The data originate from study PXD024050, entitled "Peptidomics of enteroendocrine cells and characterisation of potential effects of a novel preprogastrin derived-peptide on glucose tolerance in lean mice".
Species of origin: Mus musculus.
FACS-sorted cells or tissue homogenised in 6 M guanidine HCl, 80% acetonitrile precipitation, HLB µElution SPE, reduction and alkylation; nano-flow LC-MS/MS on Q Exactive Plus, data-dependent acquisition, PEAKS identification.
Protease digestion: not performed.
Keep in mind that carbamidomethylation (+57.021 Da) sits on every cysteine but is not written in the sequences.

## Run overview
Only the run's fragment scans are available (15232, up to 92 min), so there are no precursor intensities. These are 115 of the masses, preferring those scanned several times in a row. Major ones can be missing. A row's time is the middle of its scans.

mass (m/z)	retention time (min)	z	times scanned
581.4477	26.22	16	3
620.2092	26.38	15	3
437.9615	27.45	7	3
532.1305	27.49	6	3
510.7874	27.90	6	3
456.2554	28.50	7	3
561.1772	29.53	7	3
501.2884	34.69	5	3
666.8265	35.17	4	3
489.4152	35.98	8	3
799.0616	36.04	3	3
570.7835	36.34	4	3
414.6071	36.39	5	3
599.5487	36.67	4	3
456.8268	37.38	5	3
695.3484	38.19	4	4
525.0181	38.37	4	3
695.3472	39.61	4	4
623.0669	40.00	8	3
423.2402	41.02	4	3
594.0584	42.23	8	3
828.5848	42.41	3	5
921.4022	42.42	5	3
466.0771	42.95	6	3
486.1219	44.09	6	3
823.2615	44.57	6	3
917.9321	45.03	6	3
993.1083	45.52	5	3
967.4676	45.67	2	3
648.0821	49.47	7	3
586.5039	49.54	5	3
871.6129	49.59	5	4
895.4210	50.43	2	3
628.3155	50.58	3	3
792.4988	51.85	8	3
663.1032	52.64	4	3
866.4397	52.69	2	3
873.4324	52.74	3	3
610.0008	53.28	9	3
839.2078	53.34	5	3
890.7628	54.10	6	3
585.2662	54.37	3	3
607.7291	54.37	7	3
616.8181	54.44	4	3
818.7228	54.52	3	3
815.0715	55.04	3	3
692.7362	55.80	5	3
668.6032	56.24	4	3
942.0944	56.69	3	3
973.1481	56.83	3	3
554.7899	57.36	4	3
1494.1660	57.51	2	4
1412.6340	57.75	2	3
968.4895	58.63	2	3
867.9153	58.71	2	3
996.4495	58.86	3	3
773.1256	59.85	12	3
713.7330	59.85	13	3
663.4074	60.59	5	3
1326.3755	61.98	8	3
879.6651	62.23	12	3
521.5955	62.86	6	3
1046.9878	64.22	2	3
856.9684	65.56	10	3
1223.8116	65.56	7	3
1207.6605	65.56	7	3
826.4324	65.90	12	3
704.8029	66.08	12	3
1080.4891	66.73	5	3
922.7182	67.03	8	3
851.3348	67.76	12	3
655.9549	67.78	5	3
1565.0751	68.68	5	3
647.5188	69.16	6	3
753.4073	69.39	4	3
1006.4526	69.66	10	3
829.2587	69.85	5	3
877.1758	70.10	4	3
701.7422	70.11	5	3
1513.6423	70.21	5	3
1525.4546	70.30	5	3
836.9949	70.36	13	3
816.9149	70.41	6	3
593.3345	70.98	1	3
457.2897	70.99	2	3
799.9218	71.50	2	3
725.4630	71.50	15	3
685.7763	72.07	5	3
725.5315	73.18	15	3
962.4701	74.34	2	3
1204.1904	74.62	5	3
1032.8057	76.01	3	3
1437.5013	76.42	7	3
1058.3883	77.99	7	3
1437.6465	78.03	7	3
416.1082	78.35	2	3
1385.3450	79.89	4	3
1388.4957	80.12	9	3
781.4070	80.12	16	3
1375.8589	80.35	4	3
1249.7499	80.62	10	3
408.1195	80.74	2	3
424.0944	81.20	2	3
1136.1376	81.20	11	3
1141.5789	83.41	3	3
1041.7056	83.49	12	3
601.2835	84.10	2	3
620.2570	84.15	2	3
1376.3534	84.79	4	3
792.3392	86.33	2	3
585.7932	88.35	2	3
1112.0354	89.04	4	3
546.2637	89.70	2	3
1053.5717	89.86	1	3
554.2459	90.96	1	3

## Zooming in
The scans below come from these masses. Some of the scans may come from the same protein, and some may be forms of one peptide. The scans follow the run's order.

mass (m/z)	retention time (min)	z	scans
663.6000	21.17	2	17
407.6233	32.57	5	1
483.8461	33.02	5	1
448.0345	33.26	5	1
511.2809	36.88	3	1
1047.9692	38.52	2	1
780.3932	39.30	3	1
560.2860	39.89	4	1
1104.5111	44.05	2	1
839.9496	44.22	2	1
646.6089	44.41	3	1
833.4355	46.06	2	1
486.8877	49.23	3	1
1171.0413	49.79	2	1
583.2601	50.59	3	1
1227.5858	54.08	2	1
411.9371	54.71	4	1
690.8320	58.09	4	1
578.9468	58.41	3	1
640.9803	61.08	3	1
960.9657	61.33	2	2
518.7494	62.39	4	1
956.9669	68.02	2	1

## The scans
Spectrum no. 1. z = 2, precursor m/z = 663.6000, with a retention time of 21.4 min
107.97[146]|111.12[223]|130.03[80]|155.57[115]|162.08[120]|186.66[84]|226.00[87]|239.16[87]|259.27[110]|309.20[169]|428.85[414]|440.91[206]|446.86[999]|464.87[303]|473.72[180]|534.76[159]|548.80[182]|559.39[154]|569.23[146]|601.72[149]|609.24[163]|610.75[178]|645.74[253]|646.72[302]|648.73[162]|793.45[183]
Candidate: none found

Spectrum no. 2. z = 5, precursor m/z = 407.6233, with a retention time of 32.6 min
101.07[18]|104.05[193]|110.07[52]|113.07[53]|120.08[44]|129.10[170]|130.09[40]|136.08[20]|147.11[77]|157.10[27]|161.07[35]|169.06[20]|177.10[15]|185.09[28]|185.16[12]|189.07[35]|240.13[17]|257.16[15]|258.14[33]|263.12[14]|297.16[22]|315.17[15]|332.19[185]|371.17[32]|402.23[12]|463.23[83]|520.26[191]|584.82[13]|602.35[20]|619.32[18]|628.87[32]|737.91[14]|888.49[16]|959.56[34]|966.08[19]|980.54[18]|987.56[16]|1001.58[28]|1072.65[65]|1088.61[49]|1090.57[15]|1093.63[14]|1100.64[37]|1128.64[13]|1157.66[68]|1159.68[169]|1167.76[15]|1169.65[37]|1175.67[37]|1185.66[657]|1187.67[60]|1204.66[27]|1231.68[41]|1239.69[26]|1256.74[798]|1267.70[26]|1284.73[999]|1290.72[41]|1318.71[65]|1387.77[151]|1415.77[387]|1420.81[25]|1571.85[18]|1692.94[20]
Candidate: PSIVGRPRHQGVMVGMGQK - 98%
Protein: Actin, cytoplasmic 1 (Actb, P60710) (or a close relative)
Explained peaks:
101.07 → imm. Q
104.05 → imm. M
110.07 → imm. H
129.10 → y1-H2O
130.09 → y1-NH3
147.11 → y1
157.10 → a2
161.07 → int(GM-CO)
185.09 → b2
189.07 → int(GM)
257.16 → y2-H2O
258.14 → y2-NH3
315.17 → y3-NH3
332.19 → y3
463.23 → y4
520.26 → y5
584.82 → b11-NH3++
619.32 → y6
1100.64 → a10
1128.64 → b10
1157.66 → a11
1185.66 → b11
1256.74 → a12
1267.70 → b12-NH3
1284.73 → b12
1387.77 → a13
1415.77 → b13
1571.85 → b15

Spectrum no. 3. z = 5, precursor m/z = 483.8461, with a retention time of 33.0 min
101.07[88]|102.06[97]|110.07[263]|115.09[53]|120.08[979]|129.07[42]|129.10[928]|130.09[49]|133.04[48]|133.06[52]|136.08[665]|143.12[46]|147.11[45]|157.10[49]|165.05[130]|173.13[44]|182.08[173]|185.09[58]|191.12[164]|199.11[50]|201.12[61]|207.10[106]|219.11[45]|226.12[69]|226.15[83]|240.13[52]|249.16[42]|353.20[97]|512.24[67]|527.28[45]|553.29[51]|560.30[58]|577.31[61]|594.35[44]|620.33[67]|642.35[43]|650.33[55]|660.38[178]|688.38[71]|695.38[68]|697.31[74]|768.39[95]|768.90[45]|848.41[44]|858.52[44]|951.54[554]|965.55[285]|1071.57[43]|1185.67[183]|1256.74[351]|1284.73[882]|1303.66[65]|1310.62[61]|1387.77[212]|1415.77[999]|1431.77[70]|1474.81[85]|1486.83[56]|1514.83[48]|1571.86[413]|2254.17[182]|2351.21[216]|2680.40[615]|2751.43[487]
Against scan 2, the neutral mass is about 381.11 Da heavier. Shared peaks include scan 2's b2, b11, b12, b13 and b15.
Candidate: PSIVGRPRHQGVMVGM(ox)GQKDSY - 75% or PSIVGRPRHQGVM(ox)VGMGQKDSY - 10%
Protein: Actin, cytoplasmic 1 (Actb, P60710) (or a close relative)
Explained peaks (best match):
101.07 → imm. Q
110.07 → imm. H
136.08 → imm. Y
157.10 → a2
182.08 → y1
185.09 → b2
512.24 → y4
1185.67 → b11
1284.73 → b12
1387.77 → a13
1415.77 → b13
1514.83 → b14
1571.86 → b15
2254.17 → y21-CH4SO

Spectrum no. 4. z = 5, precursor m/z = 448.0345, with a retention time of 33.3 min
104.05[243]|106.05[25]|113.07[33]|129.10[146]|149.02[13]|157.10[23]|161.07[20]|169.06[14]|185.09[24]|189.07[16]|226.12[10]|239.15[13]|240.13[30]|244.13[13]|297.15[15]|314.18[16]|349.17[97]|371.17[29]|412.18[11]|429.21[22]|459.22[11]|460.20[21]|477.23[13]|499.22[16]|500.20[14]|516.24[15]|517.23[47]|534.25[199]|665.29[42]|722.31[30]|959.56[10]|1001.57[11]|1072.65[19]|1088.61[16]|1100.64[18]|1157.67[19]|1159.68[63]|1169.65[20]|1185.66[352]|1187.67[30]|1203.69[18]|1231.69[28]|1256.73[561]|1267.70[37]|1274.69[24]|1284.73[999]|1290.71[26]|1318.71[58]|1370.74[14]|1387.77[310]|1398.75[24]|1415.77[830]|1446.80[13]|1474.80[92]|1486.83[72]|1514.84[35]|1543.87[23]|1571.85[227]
Relative to scan 2, the neutral mass is about 202.06 Da heavier. The peaks in common include scan 2's b2, b11, b12, b13 and b15. Moved by the same mass: that scan's y1 to 349.17 (y3 here), y3 to 534.25 (y5 here), y4 to 665.29 (y6 here), y5 to 722.31 (y7 here).
Candidate: PSIVGRPRHQGVMVGMGQKDS - 98%
Protein: Actin, cytoplasmic 1 (Actb, P60710) (or a close relative)
Explained peaks:
104.05 → imm. M
106.05 → y1
157.10 → a2
161.07 → int(GM-CO)
185.09 → b2
189.07 → int(GM)
244.13 → int(KD)
314.18 → int(GQK)
349.17 → y3
429.21 → int(GQKD)
459.22 → y4-H2O
460.20 → y4-NH3
477.23 → y4
516.24 → y5-H2O
517.23 → y5-NH3
534.25 → y5
665.29 → y6
722.31 → y7
1157.67 → a11
1185.66 → b11
1256.73 → a12
1267.70 → b12-NH3
1284.73 → b12
1387.77 → a13
1398.75 → b13-NH3
1415.77 → b13
1486.83 → a14
1514.84 → b14
1543.87 → a15
1571.85 → b15

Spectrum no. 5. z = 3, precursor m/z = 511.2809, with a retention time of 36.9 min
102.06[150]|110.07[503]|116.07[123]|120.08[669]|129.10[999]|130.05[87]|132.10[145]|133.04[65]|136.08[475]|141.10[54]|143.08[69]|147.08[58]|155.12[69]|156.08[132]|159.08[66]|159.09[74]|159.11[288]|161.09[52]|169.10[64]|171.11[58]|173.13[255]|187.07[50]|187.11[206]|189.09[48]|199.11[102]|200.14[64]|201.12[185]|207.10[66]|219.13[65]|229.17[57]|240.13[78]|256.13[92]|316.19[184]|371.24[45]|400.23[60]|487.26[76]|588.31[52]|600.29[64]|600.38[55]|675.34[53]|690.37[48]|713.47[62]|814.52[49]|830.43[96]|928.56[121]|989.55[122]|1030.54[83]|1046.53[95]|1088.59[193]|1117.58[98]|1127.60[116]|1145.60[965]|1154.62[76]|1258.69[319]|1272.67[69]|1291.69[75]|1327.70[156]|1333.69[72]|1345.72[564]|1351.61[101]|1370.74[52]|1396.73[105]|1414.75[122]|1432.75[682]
Candidate: VSSLGCNTLRKPTV - 99%
Protein: Chymotrypsin-like elastase family member 3B (Cela3b, Q9CQ52)
Explained peaks:
133.04 → imm. C(cam)
159.11 → a2
169.10 → b2-H2O
171.11 → int(LG)
187.11 → b2
199.11 → int(PT)
201.12 → y2-H2O
219.13 → y2
256.13 → b3-H2O
316.19 → y3
371.24 → int(TLR)
600.38 → y5
713.47 → y6
814.52 → y7
928.56 → y8
1088.59 → y9
1127.60 → y10-H2O
1145.60 → y10
1258.69 → y11
1327.70 → y12-H2O
1345.72 → y12
1396.73 → b13-H2O
1414.75 → b13
1432.75 → y13

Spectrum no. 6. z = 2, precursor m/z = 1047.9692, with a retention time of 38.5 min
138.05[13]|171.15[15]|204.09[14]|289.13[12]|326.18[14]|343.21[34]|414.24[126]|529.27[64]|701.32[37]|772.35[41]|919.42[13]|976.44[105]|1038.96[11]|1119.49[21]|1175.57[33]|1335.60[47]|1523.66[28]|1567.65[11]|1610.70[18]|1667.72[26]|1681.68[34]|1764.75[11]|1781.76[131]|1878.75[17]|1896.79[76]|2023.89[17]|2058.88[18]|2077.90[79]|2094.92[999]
Candidate: VVDNGSGMCKAGFAGDDAPRA - 99%
Protein: Actin, cytoplasmic 1 (Actb, P60710)
Explained peaks:
171.15 → a2
289.13 → int(CK)
326.18 → y3-NH3
343.21 → y3
414.24 → y4
529.27 → y5
701.32 → y7
772.35 → y8
919.42 → y9
976.44 → y10
1038.96 → parent-H2O++
1119.49 → b11
1175.57 → y12
1335.60 → y13
1523.66 → y15
1610.70 → y16
1667.72 → y17
1681.68 → b17
1764.75 → y18-NH3
1781.76 → y18
1896.79 → y19
2094.92 → parent

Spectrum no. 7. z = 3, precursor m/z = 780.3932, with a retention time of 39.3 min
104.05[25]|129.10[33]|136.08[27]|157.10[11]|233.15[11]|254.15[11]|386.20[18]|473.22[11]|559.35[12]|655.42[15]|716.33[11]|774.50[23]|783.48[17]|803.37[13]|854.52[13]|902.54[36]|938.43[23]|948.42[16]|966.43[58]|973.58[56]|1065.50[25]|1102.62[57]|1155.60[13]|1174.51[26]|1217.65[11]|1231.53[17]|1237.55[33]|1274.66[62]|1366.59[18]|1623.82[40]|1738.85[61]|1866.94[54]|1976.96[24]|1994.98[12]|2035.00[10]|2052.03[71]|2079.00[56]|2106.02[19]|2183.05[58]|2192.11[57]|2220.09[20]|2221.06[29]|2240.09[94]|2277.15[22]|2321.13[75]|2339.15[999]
Candidate: VGMGQKDSYVGDEAQSKRGILT - 99%
Protein: Actin, cytoplasmic 1 (Actb, P60710) (or a close relative)
Explained peaks:
104.05 → imm. M
129.10 → a2
136.08 → imm. Y
157.10 → b2
233.15 → y2
473.22 → b5
559.35 → y5
716.33 → b7
803.37 → b8
902.54 → y8
948.42 → b9-H2O
966.43 → b9
973.58 → y9
1065.50 → b10
1102.62 → y10
1217.65 → y11
1237.55 → b12
1274.66 → y12
1366.59 → b13
1623.82 → y15
1738.85 → y16
1866.94 → y17
1994.98 → y18
2035.00 → y19-NH3
2052.03 → y19
2183.05 → y20
2192.11 → a21
2220.09 → b21
2240.09 → y21
2339.15 → parent

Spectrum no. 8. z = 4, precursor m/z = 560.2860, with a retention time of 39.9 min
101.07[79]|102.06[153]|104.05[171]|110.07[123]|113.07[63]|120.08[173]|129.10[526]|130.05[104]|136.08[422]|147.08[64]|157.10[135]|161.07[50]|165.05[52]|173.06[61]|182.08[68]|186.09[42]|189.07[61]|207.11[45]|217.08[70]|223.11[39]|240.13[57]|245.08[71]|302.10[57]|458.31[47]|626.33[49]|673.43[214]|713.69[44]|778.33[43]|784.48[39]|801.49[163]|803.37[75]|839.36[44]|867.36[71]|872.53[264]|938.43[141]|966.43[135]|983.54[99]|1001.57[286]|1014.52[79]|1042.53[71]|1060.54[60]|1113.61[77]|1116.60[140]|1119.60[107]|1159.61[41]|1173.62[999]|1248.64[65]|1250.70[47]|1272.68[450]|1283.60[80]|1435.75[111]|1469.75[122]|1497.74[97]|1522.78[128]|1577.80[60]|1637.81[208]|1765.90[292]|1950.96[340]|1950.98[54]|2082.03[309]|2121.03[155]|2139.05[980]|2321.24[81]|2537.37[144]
Compared with scan 7, this peptide measures about 101.04 Da lighter. Recurring here: scan 7's b2, b8 and b9. Moved by the same mass: scan 7's y5 to 458.31 (y4 here), y8 to 801.49 (y7 here), y9 to 872.53 (y8 here), y10 to 1001.57 (y9 here), y11 to 1116.60 (y10 here).
Candidate: VGMGQKDSYVGDEAQSKRGIL - 99%
Protein: Actin, cytoplasmic 1 (Actb, P60710) (or a close relative)
Explained peaks:
101.07 → imm. Q
102.06 → imm. E
104.05 → imm. M
129.10 → a2
136.08 → imm. Y
157.10 → b2
161.07 → int(GM-CO)
173.06 → int(GD)
186.09 → int(GQ)
189.07 → int(GM)
217.08 → int(DE-CO)
245.08 → int(DE)
302.10 → int(GDE)
458.31 → y4
673.43 → y6
713.69 → y20+++
801.49 → y7
803.37 → b8
872.53 → y8
938.43 → a9
966.43 → b9
1001.57 → y9
1116.60 → y10
1173.62 → y11
1272.68 → y12
1435.75 → y13
1522.78 → y14
1637.81 → y15
1765.90 → y16
1950.98 → y18
2082.03 → y19
2121.03 → y20-H2O
2139.05 → y20

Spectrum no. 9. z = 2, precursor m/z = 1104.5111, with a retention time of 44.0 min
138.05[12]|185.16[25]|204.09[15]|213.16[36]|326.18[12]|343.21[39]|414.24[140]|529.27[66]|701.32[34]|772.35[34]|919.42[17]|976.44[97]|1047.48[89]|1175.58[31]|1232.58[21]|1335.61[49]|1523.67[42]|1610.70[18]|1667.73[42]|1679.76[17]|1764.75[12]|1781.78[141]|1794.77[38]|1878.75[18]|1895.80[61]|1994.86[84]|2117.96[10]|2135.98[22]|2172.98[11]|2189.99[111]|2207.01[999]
Compared with scan 6, this peptide measures about 113.08 Da heavier. The peaks in common include scan 6's y9, y10, y12, y13, y15, y16, y17 and y18. Shifted by that mass: that scan's b11 to 1232.58 (b12 here), b17 to 1794.77 (b18 here).
Candidate: LVVDNGSGMCKAGFAGDDAPRA - 99%
Protein: Actin, cytoplasmic 1 (Actb, P60710)
Explained peaks:
185.16 → a2
213.16 → b2
326.18 → y3-NH3
343.21 → y3
414.24 → y4
529.27 → y5
701.32 → y7
772.35 → y8
919.42 → y9
976.44 → y10
1047.48 → y11
1175.58 → y12
1232.58 → b12
1335.61 → y13
1523.67 → y15
1610.70 → y16
1667.73 → y17
1679.76 → b17
1764.75 → y18-NH3
1781.78 → y18
1794.77 → b18

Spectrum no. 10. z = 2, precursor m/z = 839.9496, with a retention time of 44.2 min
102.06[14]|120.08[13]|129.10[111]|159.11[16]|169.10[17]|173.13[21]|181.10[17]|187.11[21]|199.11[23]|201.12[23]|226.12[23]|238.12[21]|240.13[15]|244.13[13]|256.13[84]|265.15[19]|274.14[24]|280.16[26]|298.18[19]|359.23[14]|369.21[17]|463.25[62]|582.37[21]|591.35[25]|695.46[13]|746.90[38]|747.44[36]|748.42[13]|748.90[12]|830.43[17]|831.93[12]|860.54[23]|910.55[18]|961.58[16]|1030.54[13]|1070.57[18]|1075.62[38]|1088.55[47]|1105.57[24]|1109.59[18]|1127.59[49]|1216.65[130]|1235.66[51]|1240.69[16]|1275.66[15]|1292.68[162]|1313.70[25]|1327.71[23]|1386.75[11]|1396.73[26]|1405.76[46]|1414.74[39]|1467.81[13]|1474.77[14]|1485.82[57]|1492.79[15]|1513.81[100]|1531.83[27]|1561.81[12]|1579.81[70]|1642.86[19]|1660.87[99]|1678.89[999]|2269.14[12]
Against scan 5, this peptide measures about 147.06 Da heavier. The peaks in common include scan 5's b2 and b13. Moved by the same mass: that scan's y3 to 463.25 (y4 here), y6 to 860.54 (y7 here), y7 to 961.58 (y8 here), y8 to 1075.62 (y9 here), y9 to 1235.66 (y10 here).
Candidate: VSSLGCNTLRKPTVF - 99%
Protein: Chymotrypsin-like elastase family member 3B (Cela3b, Q9CQ52)
Explained peaks:
120.08 → imm. F
159.11 → a2
169.10 → b2-H2O
187.11 → b2
256.13 → b3-H2O
265.15 → y2
274.14 → b3
280.16 → int(PTV-H2O)
298.18 → int(PTV)
369.21 → b4-H2O
463.25 → y4
591.35 → y5
746.90 → y13++
748.90 → b14-NH3++
860.54 → y7
961.58 → y8
1075.62 → y9
1088.55 → b10
1216.65 → b11
1235.66 → y10
1275.66 → y11-NH3
1292.68 → y11
1313.70 → b12
1386.75 → a13
1396.73 → b13-H2O
1405.76 → y12
1414.74 → b13
1474.77 → y13-H2O
1485.82 → a14
1492.79 → y13
1513.81 → b14
1561.81 → y14-H2O
1579.81 → y14
1678.89 → parent

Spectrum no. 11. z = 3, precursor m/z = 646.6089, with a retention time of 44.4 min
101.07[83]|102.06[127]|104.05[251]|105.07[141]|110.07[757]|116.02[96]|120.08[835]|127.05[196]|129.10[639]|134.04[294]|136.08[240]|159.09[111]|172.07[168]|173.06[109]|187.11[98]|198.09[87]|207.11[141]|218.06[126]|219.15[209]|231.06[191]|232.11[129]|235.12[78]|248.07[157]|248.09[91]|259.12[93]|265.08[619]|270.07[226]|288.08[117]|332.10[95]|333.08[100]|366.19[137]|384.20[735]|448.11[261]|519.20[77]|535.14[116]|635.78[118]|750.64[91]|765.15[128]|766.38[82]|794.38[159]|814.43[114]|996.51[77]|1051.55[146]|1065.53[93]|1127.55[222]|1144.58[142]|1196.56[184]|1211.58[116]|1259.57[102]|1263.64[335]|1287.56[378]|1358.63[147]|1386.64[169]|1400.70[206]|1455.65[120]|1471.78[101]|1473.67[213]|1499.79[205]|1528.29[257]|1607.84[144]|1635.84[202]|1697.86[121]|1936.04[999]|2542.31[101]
Candidate: FVHPKWNSMCVSCGND - 99%
Protein: Chymotrypsin-like elastase family member 3B (Cela3b, Q9CQ52)
Explained peaks:
104.05 → imm. M
110.07 → imm. H
120.08 → imm. F
134.04 → y1
159.09 → imm. W
172.07 → int(GN)
187.11 → int(VS)
218.06 → int(CG)
219.15 → a2
231.06 → y2-NH3
235.12 → int(HP)
248.07 → int(SC)
248.09 → y2
288.08 → y3-NH3
332.10 → int(CGN)
366.19 → b3-H2O
384.20 → b3
448.11 → y4-NH3
519.20 → int(WNSM)
535.14 → y5-NH3
635.78 → b10-NH3++
996.51 → b8
1127.55 → b9
1287.56 → b10
1386.64 → b11
1455.65 → b12-H2O
1473.67 → b12

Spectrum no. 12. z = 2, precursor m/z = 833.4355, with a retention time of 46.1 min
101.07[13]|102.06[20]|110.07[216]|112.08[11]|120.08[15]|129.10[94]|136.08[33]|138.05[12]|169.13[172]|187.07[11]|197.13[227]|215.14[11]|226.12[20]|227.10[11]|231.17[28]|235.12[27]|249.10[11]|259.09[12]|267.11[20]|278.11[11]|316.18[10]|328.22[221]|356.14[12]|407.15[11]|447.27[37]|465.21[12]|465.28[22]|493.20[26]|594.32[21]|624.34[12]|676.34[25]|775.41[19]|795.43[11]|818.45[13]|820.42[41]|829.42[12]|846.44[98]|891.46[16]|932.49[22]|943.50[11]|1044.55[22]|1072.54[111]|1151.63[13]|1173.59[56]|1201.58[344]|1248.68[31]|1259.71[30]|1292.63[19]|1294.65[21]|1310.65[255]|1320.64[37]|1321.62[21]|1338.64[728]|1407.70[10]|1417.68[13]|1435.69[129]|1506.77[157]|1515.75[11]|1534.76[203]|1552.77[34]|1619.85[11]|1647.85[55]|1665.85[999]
Candidate: YNELRVAPEEHPVL - 99%
Protein: Actin, cytoplasmic 1 (Actb, P60710) (or a close relative)
Explained peaks:
102.06 → imm. E
110.07 → imm. H
136.08 → imm. Y
169.13 → int(PV-CO)
197.13 → int(PV)
227.10 → int(PE)
231.17 → y2
235.12 → int(HP)
249.10 → int(EH-H2O)
259.09 → int(EE)
267.11 → int(EH)
278.11 → b2
328.22 → y3
356.14 → int(PEE)
407.15 → b3
447.27 → y4-H2O
465.28 → y4
493.20 → int(PEEH)
594.32 → y5
676.34 → b5
775.41 → b6
818.45 → a7
820.42 → y7
829.42 → b7-NH3
846.44 → b7
891.46 → y8
943.50 → b8
1044.55 → a9
1072.54 → b9
1173.59 → a10
1201.58 → b10
1259.71 → y11
1310.65 → a11
1320.64 → b11-H2O
1321.62 → b11-NH3
1338.64 → b11
1407.70 → a12
1417.68 → b12-H2O
1435.69 → b12
1506.77 → a13
1534.76 → b13
1665.85 → parent

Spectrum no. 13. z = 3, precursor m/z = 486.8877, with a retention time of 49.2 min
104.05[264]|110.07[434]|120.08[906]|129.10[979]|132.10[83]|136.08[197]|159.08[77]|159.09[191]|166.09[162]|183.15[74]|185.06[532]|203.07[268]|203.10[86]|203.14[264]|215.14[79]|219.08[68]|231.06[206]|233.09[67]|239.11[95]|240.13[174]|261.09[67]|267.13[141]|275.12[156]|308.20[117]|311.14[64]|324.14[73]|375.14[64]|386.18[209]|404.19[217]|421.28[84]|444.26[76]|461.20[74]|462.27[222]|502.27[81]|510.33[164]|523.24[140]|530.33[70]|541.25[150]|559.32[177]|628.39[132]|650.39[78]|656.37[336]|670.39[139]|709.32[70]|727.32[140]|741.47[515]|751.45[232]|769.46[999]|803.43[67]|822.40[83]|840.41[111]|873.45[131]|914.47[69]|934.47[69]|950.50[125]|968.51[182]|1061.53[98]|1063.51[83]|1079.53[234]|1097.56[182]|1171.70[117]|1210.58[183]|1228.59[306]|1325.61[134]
Candidate: DDMEKIWHHTF - 99%
Protein: Actin, cytoplasmic 1 (Actb, P60710) (or a close relative)
Explained peaks:
104.05 → imm. M
110.07 → imm. H
120.08 → imm. F
159.09 → imm. W
166.09 → y1
203.07 → a2
231.06 → b2
233.09 → int(ME-CO)
239.11 → int(HT)
261.09 → int(ME)
267.13 → y2
275.12 → int(HH)
324.14 → int(WH)
386.18 → y3-H2O
404.19 → y3
461.20 → int(WHH)
502.27 → int(MEKI)
523.24 → y4-H2O
541.25 → y4
709.32 → y5-H2O
727.32 → y5
822.40 → y6-H2O
840.41 → y6
950.50 → y7-H2O
968.51 → y7
1079.53 → y8-H2O
1097.56 → y8
1210.58 → y9-H2O
1228.59 → y9
1325.61 → y10-H2O

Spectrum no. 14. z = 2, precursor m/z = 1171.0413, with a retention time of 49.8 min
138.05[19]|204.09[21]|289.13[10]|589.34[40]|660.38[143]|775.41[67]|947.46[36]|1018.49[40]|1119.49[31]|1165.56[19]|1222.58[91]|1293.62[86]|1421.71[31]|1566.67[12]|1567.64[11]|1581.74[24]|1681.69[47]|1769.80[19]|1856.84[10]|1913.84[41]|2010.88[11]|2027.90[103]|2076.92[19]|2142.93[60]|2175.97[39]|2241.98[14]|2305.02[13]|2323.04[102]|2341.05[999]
Relative to scan 6, this peptide measures about 246.14 Da heavier. The peaks in common include scan 6's b11 and b17. Shifted by that mass: scan 6's y3 to 589.34 (y5 here), y4 to 660.38 (y6 here), y5 to 775.41 (y7 here), y7 to 947.46 (y9 here), y8 to 1018.49 (y10 here).
Candidate: VVDNGSGMCKAGFAGDDAPRAVF - 99%
Protein: Actin, cytoplasmic 1 (Actb, P60710)
Explained peaks:
289.13 → int(CK)
589.34 → y5
660.38 → y6
775.41 → y7
947.46 → y9
1018.49 → y10
1119.49 → b11
1165.56 → y11
1222.58 → y12
1293.62 → y13
1421.71 → y14
1566.67 → b16
1581.74 → y15
1681.69 → b17
1769.80 → y17
1856.84 → y18
1913.84 → y19
2010.88 → y20-NH3
2027.90 → y20
2076.92 → b21
2142.93 → y21
2175.97 → b22
2241.98 → y22
2341.05 → parent

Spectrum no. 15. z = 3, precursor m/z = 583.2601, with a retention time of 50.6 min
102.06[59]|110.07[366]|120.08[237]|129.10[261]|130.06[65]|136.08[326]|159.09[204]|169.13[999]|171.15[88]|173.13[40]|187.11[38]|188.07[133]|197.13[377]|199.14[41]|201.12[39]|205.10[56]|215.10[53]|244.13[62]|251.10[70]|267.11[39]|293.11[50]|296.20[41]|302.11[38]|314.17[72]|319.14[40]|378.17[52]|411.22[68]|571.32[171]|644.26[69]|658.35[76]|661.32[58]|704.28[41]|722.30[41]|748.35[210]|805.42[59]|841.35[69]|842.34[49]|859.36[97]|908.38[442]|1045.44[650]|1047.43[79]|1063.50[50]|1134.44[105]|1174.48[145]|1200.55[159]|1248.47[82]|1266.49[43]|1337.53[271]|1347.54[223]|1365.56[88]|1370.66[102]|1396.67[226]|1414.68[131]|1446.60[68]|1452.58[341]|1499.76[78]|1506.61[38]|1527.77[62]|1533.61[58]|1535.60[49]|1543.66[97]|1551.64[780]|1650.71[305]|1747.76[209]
Candidate: PVVDYEHCSRWNW - 99%
Protein: Chymotrypsin-like elastase family member 3B (Cela3b, Q9CQ52)
Explained peaks:
102.06 → imm. E
110.07 → imm. H
136.08 → imm. Y
159.09 → imm. W
169.13 → a2
171.15 → int(VV-CO)
187.11 → int(VD-CO)
197.13 → b2
199.14 → int(VV)
205.10 → y1
215.10 → int(VD)
267.11 → int(EH)
293.11 → int(YE)
296.20 → b3
302.11 → y2-NH3
314.17 → int(VVD)
319.14 → y2
378.17 → int(VDY)
411.22 → b4
661.32 → y4
748.35 → y5
908.38 → y6
1045.44 → y7
1174.48 → y8
1337.53 → y9
1452.58 → y10
1543.66 → b12
1551.64 → y11
1650.71 → y12
1747.76 → parent

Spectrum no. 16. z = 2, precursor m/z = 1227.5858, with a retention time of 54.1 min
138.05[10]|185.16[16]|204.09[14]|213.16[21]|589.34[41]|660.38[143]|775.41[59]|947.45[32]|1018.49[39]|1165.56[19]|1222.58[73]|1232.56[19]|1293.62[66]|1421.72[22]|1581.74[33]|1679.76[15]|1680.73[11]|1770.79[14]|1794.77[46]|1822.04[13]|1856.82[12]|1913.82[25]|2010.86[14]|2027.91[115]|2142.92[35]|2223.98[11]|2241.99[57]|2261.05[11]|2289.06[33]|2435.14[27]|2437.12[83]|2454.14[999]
Compared with scan 14, the neutral mass is about 113.09 Da heavier. Recurring here: that scan's y12, y13, y14, y15, y18, y20, y21 and y22. Moved by the same mass: that scan's b11 to 1232.56 (b12 here), b16 to 1679.76 (b17 here), b17 to 1794.77 (b18 here), b22 to 2289.06 (b23 here).
Candidate: LVVDNGSGMCKAGFAGDDAPRAVF - 99%
Protein: Actin, cytoplasmic 1 (Actb, P60710)
Explained peaks:
185.16 → a2
213.16 → b2
589.34 → y5
660.38 → y6
775.41 → y7
947.45 → y9
1018.49 → y10
1165.56 → y11
1222.58 → y12
1232.56 → b12
1293.62 → y13
1421.72 → y14
1581.74 → y15
1679.76 → b17
1794.77 → b18
1856.82 → y18
2010.86 → y20-NH3
2027.91 → y20
2142.92 → y21
2223.98 → y22-H2O
2241.99 → y22
2261.05 → a23
2289.06 → b23
2454.14 → parent

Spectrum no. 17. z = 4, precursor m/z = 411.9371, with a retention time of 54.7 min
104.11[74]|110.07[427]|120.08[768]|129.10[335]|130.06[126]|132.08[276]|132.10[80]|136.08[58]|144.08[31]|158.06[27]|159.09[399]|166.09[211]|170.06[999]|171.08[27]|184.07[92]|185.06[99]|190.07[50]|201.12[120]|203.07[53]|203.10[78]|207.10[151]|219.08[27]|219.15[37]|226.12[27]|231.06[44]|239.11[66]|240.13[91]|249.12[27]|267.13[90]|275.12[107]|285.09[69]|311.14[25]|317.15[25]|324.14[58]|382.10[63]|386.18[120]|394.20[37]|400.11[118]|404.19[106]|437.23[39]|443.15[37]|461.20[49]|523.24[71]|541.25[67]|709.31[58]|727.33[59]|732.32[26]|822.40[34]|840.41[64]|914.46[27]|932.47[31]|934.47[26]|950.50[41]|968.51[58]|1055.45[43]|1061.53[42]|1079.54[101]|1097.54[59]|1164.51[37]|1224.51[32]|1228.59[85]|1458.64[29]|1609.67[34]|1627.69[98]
Compared with scan 13, this peptide measures about 186.08 Da heavier. Recurring here: scan 13's y2, y3, y4, y5, y6, y7, y8 and y9.
Candidate: WDDMEKIWHHTF - 99%
Protein: Actin, cytoplasmic 1 (Actb, P60710) (or a close relative)
Explained peaks:
110.07 → imm. H
120.08 → imm. F
159.09 → imm. W
166.09 → y1
203.07 → int(DD-CO)
231.06 → int(DD)
239.11 → int(HT)
249.12 → y2-H2O
267.13 → y2
275.12 → int(HH)
324.14 → int(WH)
386.18 → y3-H2O
404.19 → y3
437.23 → int(IWH)
461.20 → int(WHH)
523.24 → y4-H2O
541.25 → y4
709.31 → y5-H2O
727.33 → y5
822.40 → y6-H2O
840.41 → y6
950.50 → y7-H2O
968.51 → y7
1079.54 → y8-H2O
1097.54 → y8
1224.51 → b9-NH3
1228.59 → y9
1458.64 → y11

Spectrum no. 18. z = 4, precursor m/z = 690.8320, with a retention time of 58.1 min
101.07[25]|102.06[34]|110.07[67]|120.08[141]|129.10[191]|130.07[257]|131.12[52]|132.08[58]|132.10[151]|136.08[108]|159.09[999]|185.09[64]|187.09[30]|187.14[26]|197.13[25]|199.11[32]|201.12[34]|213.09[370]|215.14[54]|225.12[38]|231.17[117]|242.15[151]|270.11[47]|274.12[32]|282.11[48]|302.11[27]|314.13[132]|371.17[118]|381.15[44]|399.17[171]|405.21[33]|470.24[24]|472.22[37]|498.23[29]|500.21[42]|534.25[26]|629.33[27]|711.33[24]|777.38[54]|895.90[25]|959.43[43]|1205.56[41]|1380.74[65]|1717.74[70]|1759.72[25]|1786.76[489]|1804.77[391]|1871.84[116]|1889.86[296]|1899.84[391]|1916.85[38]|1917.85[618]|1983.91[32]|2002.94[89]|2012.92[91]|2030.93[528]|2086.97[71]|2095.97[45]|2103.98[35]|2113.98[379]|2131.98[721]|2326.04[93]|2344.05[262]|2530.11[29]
Candidate: LQYEKDGSFHHTCGGSLITPDWVL - 99%
Protein: Chymotrypsin-like elastase family member 3B (Cela3b, Q9CQ52)
Explained peaks:
101.07 → imm. Q
102.06 → imm. E
110.07 → imm. H
120.08 → imm. F
132.10 → y1
136.08 → imm. Y
159.09 → imm. W
185.09 → int(PD-CO)
187.14 → int(IT-CO)
197.13 → int(IT-H2O)
199.11 → int(TP)
201.12 → int(SL)
213.09 → int(PD)
215.14 → int(IT)
225.12 → b2-NH3
231.17 → y2
242.15 → b2
274.12 → int(DW-CO)
302.11 → int(DW)
314.13 → int(TPD)
399.17 → int(PDW)
405.21 → b3
498.23 → int(PDWV)
500.21 → int(TPDW)
534.25 → b4
629.33 → y5
711.33 → b19+++
777.38 → b6
959.43 → b17++
1205.56 → b10
1717.74 → b15
1786.76 → b16-H2O
1804.77 → b16
1889.86 → a17
1899.84 → b17-H2O
1917.85 → b17
2002.94 → a18
2012.92 → b18-H2O
2030.93 → b18
2113.98 → b19-H2O
2131.98 → b19
2326.04 → b21-H2O
2344.05 → b21

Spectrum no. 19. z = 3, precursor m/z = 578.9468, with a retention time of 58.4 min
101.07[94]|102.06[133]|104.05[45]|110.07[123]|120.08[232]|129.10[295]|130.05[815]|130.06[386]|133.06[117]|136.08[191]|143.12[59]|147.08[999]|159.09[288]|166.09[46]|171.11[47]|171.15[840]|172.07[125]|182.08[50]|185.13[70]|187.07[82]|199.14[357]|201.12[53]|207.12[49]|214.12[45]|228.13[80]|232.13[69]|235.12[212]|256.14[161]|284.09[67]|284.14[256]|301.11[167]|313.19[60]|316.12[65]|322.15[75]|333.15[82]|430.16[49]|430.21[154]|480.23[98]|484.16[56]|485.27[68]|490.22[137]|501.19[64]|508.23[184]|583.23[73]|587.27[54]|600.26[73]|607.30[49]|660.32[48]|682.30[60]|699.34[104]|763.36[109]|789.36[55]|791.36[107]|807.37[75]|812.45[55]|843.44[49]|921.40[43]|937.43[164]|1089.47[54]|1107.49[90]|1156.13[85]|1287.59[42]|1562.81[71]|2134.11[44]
Candidate: VVNGEEAVPHSWPWQ - 99%
Protein: Chymotrypsin-like elastase family member 3B (Cela3b, Q9CQ52)
Explained peaks:
101.07 → imm. Q
102.06 → imm. E
110.07 → imm. H
130.05 → y1-NH3
143.12 → int(AV-CO)
147.08 → y1
159.09 → imm. W
171.11 → int(AV)
171.15 → a2
172.07 → int(NG)
187.07 → int(GE)
199.14 → b2
207.12 → int(PH-CO)
214.12 → int(VN)
235.12 → int(PH)
256.14 → int(WP-CO)
284.14 → int(WP)
301.11 → int(NGE)
313.19 → b3
316.12 → y2-NH3
322.15 → int(PHS)
333.15 → y2
430.16 → int(NGEE)
430.21 → y3
508.23 → int(PHSW)
682.30 → b7-NH3
791.36 → int(PHSWPW)
937.43 → y7

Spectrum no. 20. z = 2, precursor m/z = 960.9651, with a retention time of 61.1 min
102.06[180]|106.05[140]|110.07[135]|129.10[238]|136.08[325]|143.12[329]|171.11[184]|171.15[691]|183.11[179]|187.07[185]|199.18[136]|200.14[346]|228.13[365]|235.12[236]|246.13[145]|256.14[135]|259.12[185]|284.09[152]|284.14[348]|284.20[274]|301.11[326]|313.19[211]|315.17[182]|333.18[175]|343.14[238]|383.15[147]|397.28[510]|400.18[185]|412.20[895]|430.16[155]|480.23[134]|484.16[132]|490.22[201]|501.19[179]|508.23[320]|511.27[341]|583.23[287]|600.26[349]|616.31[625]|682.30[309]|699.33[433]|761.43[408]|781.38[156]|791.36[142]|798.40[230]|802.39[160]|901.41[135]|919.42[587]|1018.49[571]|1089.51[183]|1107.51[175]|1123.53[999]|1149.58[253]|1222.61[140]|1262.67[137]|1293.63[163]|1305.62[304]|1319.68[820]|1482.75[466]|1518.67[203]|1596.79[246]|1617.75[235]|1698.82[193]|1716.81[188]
Against scan 19, the neutral mass is about 186.10 Da heavier. Recurring here: scan 19's b3. Shifted by that mass: scan 19's y1 to 333.18 (y3 here), y3 to 616.31 (y5 here), y7 to 1123.53 (y9 here).
Candidate: VVNGEEAVPHSWPWQVS - 99%
Protein: Chymotrypsin-like elastase family member 3B (Cela3b, Q9CQ52)
Explained peaks:
102.06 → imm. E
106.05 → y1
110.07 → imm. H
171.15 → a2
301.11 → int(NGE)
313.19 → b3
333.18 → y3
400.18 → int(VNGE)
412.20 → int(PWQ)
430.16 → int(NGEE)
508.23 → int(PHSW)
511.27 → int(PWQV)
616.31 → y5
682.30 → b7-NH3
699.33 → b7
781.38 → b8-NH3
791.36 → int(PHSWPW)
798.40 → b8
802.39 → y6
1123.53 → y9
1222.61 → y10
1293.63 → y11
1305.62 → b12
1716.81 → b15

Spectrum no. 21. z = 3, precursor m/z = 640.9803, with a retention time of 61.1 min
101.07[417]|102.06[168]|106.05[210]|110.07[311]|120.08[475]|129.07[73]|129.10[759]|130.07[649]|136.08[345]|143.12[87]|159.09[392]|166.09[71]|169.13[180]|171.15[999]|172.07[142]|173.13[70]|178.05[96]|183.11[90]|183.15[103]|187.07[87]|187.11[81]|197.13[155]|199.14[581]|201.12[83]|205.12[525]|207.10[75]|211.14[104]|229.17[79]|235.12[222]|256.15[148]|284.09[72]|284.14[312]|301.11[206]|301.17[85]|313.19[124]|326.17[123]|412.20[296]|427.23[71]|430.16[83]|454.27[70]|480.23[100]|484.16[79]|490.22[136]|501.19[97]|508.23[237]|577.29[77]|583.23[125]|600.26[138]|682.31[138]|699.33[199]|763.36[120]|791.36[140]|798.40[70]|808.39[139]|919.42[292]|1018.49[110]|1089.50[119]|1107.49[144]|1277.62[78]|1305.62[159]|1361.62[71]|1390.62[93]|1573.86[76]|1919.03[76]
The same neutral mass as scan 20, at another charge and at about the same time. The peaks in common include scan 20's b3, b7, b8, b12 and y1.
Candidate: VVNGEEAVPHSWPWQVS - 90%
Protein: Chymotrypsin-like elastase family member 3B (Cela3b, Q9CQ52)
Explained peaks:
101.07 → imm. Q
102.06 → imm. E
106.05 → y1
110.07 → imm. H
159.09 → imm. W
171.15 → a2
187.11 → y2-H2O
199.14 → b2
205.12 → y2
301.11 → int(NGE)
313.19 → b3
412.20 → int(PWQ)
430.16 → int(NGEE)
508.23 → int(PHSW)
682.31 → b7-NH3
699.33 → b7
791.36 → int(PHSWPW)
798.40 → b8
1277.62 → a12
1305.62 → b12

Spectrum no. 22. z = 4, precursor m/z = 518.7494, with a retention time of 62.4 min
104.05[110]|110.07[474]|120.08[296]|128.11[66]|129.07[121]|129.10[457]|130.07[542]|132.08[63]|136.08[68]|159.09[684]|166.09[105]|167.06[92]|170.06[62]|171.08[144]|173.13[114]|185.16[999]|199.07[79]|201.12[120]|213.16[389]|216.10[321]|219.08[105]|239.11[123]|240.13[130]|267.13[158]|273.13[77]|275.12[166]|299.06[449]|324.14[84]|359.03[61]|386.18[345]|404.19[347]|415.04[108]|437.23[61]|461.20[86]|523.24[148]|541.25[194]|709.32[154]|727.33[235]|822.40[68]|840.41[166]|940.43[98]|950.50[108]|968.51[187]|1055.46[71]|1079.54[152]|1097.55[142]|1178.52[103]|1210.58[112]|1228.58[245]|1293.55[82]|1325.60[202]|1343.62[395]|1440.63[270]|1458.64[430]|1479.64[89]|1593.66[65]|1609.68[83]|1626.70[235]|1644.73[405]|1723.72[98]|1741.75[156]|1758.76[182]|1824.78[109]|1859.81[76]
Against scan 17, this peptide measures about 427.25 Da heavier. Shared peaks include that scan's y2, y3, y4, y5, y6, y7, y8 and y11.
Candidate: IVTNWDDMEKIWHHTF - 99%
Protein: Actin, cytoplasmic 1 (Actb, P60710) (or a close relative)
Explained peaks:
104.05 → imm. M
110.07 → imm. H
120.08 → imm. F
159.09 → imm. W
166.09 → y1
173.13 → int(VT-CO)
185.16 → a2
201.12 → int(VT)
213.16 → b2
216.10 → int(TN)
239.11 → int(HT)
267.13 → y2
275.12 → int(HH)
324.14 → int(WH)
386.18 → y3-H2O
404.19 → y3
437.23 → int(IWH)
461.20 → int(WHH)
523.24 → y4-H2O
541.25 → y4
709.32 → y5-H2O
727.33 → y5
822.40 → y6-H2O
840.41 → y6
950.50 → y7-H2O
968.51 → y7
1079.54 → y8-H2O
1097.55 → y8
1210.58 → y9-H2O
1325.60 → y10-H2O
1343.62 → y10
1440.63 → y11-H2O
1458.64 → y11
1626.70 → y12-H2O
1644.73 → y12
1741.75 → y13-NH3
1758.76 → y13
1859.81 → y14

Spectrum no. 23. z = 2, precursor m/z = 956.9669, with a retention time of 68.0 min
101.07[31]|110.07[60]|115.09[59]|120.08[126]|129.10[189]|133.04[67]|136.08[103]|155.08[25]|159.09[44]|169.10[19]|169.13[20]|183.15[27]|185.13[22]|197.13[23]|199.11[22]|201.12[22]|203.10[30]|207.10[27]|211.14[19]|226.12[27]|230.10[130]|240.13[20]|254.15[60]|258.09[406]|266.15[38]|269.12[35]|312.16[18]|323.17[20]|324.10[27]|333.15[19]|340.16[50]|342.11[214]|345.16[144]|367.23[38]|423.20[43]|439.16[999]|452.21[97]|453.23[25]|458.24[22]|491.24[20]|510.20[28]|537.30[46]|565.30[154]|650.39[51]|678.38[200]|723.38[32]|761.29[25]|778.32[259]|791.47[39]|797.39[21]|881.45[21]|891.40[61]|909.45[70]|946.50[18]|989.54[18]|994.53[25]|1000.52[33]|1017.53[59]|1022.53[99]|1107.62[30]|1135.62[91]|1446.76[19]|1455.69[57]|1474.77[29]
Candidate: LACLPPAGEILPNGAPCY - 99%
Protein: Chymotrypsin-like elastase family member 3B (Cela3b, Q9CQ52)
Explained peaks:
133.04 → imm. C(cam)
136.08 → imm. Y
169.10 → int(PA)
183.15 → int(LP-CO)
185.13 → b2
211.14 → int(LP)
226.12 → int(PAG)
230.10 → int(PC-CO)
258.09 → int(PC)
266.15 → int(PPA)
269.12 → int(PNG)
323.17 → int(PPAG)
324.10 → y2-H2O
340.16 → int(PNGA)
342.11 → y2
345.16 → b3
439.16 → y3
452.21 → int(PPAGE)
458.24 → b4
510.20 → y4
565.30 → int(PPAGEI)
723.38 → b7
761.29 → y7-NH3
778.32 → y7
881.45 → a9
891.40 → y8
909.45 → b9
994.53 → a10
1022.53 → b10
1107.62 → a11
1135.62 → b11
1455.69 → y14
1474.77 → b15

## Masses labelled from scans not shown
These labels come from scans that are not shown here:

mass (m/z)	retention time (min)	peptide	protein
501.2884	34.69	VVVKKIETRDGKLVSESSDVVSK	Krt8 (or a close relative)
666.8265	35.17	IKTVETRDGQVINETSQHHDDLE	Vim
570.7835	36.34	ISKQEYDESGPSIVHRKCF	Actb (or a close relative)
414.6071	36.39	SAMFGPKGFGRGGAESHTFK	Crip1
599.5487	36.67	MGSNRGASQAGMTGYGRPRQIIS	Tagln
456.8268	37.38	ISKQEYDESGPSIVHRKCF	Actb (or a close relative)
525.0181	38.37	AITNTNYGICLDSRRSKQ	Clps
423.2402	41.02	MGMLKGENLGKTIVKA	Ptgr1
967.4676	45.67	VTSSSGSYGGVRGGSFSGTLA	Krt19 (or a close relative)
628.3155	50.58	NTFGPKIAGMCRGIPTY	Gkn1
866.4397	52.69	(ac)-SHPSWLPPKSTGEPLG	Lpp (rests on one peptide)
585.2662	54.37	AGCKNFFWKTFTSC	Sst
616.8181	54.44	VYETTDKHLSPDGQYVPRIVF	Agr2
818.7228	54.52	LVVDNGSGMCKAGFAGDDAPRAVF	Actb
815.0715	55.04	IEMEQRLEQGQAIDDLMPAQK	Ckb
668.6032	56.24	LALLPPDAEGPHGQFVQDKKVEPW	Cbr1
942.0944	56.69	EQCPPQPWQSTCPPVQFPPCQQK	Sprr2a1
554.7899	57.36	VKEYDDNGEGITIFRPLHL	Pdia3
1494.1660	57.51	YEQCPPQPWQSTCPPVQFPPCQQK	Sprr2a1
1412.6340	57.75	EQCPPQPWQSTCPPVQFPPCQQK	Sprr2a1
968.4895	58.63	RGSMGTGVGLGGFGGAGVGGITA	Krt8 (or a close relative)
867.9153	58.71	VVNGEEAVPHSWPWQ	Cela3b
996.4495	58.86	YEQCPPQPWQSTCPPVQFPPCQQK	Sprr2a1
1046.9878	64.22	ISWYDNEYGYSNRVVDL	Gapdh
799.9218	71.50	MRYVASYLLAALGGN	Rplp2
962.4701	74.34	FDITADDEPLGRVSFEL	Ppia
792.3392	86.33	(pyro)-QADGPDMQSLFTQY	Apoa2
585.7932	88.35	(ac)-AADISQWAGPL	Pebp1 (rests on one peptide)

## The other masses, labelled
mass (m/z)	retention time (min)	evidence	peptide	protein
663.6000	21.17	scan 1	not assigned	-
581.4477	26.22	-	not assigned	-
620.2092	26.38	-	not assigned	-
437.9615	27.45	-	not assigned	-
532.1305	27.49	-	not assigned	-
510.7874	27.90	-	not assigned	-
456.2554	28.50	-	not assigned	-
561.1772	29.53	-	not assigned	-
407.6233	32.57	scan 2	PSIVGRPRHQGVMVGMGQK	Actb (or a close relative)
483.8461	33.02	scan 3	PSIVGRPRHQGVMVGM(ox)GQKDSY (site uncertain)	Actb (or a close relative)
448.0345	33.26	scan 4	PSIVGRPRHQGVMVGMGQKDS	Actb (or a close relative)
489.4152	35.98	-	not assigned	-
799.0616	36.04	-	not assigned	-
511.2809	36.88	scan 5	VSSLGCNTLRKPTV	Cela3b
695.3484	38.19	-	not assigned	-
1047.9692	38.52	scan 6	VVDNGSGMCKAGFAGDDAPRA	Actb
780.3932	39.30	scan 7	VGMGQKDSYVGDEAQSKRGILT	Actb (or a close relative)
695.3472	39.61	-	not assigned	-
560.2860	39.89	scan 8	VGMGQKDSYVGDEAQSKRGIL	Actb (or a close relative)
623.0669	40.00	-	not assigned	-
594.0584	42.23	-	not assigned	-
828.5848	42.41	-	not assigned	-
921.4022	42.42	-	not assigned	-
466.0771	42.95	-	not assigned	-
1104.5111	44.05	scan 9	LVVDNGSGMCKAGFAGDDAPRA	Actb
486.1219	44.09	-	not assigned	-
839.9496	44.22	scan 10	VSSLGCNTLRKPTVF	Cela3b
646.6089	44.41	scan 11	FVHPKWNSMCVSCGND	Cela3b
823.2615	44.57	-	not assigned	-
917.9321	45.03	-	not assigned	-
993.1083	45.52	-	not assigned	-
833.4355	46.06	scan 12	YNELRVAPEEHPVL	Actb (or a close relative)
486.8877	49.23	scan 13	DDMEKIWHHTF	Actb (or a close relative)
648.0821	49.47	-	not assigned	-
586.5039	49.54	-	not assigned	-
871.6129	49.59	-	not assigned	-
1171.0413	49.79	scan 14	VVDNGSGMCKAGFAGDDAPRAVF	Actb
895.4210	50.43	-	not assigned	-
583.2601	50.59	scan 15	PVVDYEHCSRWNW	Cela3b
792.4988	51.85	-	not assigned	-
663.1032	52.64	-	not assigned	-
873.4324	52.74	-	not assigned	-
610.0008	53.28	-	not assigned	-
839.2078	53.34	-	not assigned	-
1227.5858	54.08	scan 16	LVVDNGSGMCKAGFAGDDAPRAVF	Actb
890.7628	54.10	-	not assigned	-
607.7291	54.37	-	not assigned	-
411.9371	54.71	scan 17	WDDMEKIWHHTF	Actb (or a close relative)
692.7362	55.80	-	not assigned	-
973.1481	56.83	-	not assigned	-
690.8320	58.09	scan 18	LQYEKDGSFHHTCGGSLITPDWVL	Cela3b
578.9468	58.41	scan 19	VVNGEEAVPHSWPWQ	Cela3b
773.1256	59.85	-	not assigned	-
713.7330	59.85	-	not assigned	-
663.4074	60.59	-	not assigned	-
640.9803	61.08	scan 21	VVNGEEAVPHSWPWQVS	Cela3b
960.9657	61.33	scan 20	VVNGEEAVPHSWPWQVS	Cela3b
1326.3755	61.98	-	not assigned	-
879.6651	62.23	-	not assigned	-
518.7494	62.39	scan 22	IVTNWDDMEKIWHHTF	Actb (or a close relative)
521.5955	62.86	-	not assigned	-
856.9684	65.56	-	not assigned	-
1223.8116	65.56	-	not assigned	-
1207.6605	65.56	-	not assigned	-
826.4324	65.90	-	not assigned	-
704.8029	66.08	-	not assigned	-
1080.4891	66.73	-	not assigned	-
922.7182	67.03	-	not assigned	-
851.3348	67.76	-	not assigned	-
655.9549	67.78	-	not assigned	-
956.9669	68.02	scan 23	LACLPPAGEILPNGAPCY	Cela3b
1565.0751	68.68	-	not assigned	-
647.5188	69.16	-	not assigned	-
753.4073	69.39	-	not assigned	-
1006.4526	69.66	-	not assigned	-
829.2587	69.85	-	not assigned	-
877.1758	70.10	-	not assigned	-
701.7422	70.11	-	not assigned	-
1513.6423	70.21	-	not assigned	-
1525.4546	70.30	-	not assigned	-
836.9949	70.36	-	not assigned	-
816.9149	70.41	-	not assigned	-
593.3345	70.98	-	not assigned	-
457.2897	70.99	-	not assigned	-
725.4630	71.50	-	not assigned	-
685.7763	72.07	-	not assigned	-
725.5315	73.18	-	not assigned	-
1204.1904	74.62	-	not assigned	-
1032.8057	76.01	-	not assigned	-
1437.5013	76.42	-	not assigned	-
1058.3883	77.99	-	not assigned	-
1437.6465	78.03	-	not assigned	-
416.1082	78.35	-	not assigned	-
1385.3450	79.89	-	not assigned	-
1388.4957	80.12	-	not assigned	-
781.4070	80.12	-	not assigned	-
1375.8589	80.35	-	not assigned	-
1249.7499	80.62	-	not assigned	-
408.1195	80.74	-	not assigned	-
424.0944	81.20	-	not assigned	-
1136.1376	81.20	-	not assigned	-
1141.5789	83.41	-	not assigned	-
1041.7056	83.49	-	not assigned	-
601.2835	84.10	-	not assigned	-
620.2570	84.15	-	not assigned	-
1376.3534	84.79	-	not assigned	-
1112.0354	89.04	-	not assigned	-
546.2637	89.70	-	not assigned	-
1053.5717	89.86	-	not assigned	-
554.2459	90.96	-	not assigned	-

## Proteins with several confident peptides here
- Scans 2, 3, 4, 6, 7, 8, 9, 12, 13, 14, 16, 17 and 22: 13 peptides of Actin, cytoplasmic 1 (Actb, P60710). These scans cover residues 8-66 and 75-104 of its 375 residues. 9 of the peptides could also come from a close relative.
- Scans 5, 10, 11, 15, 18, 19, 20, 21 and 23: 8 peptides of Chymotrypsin-like elastase family member 3B (Cela3b, Q9CQ52). These scans cover residues 28-68, 107-122, 140-157, 180-192 and 238-252 of its 269 residues.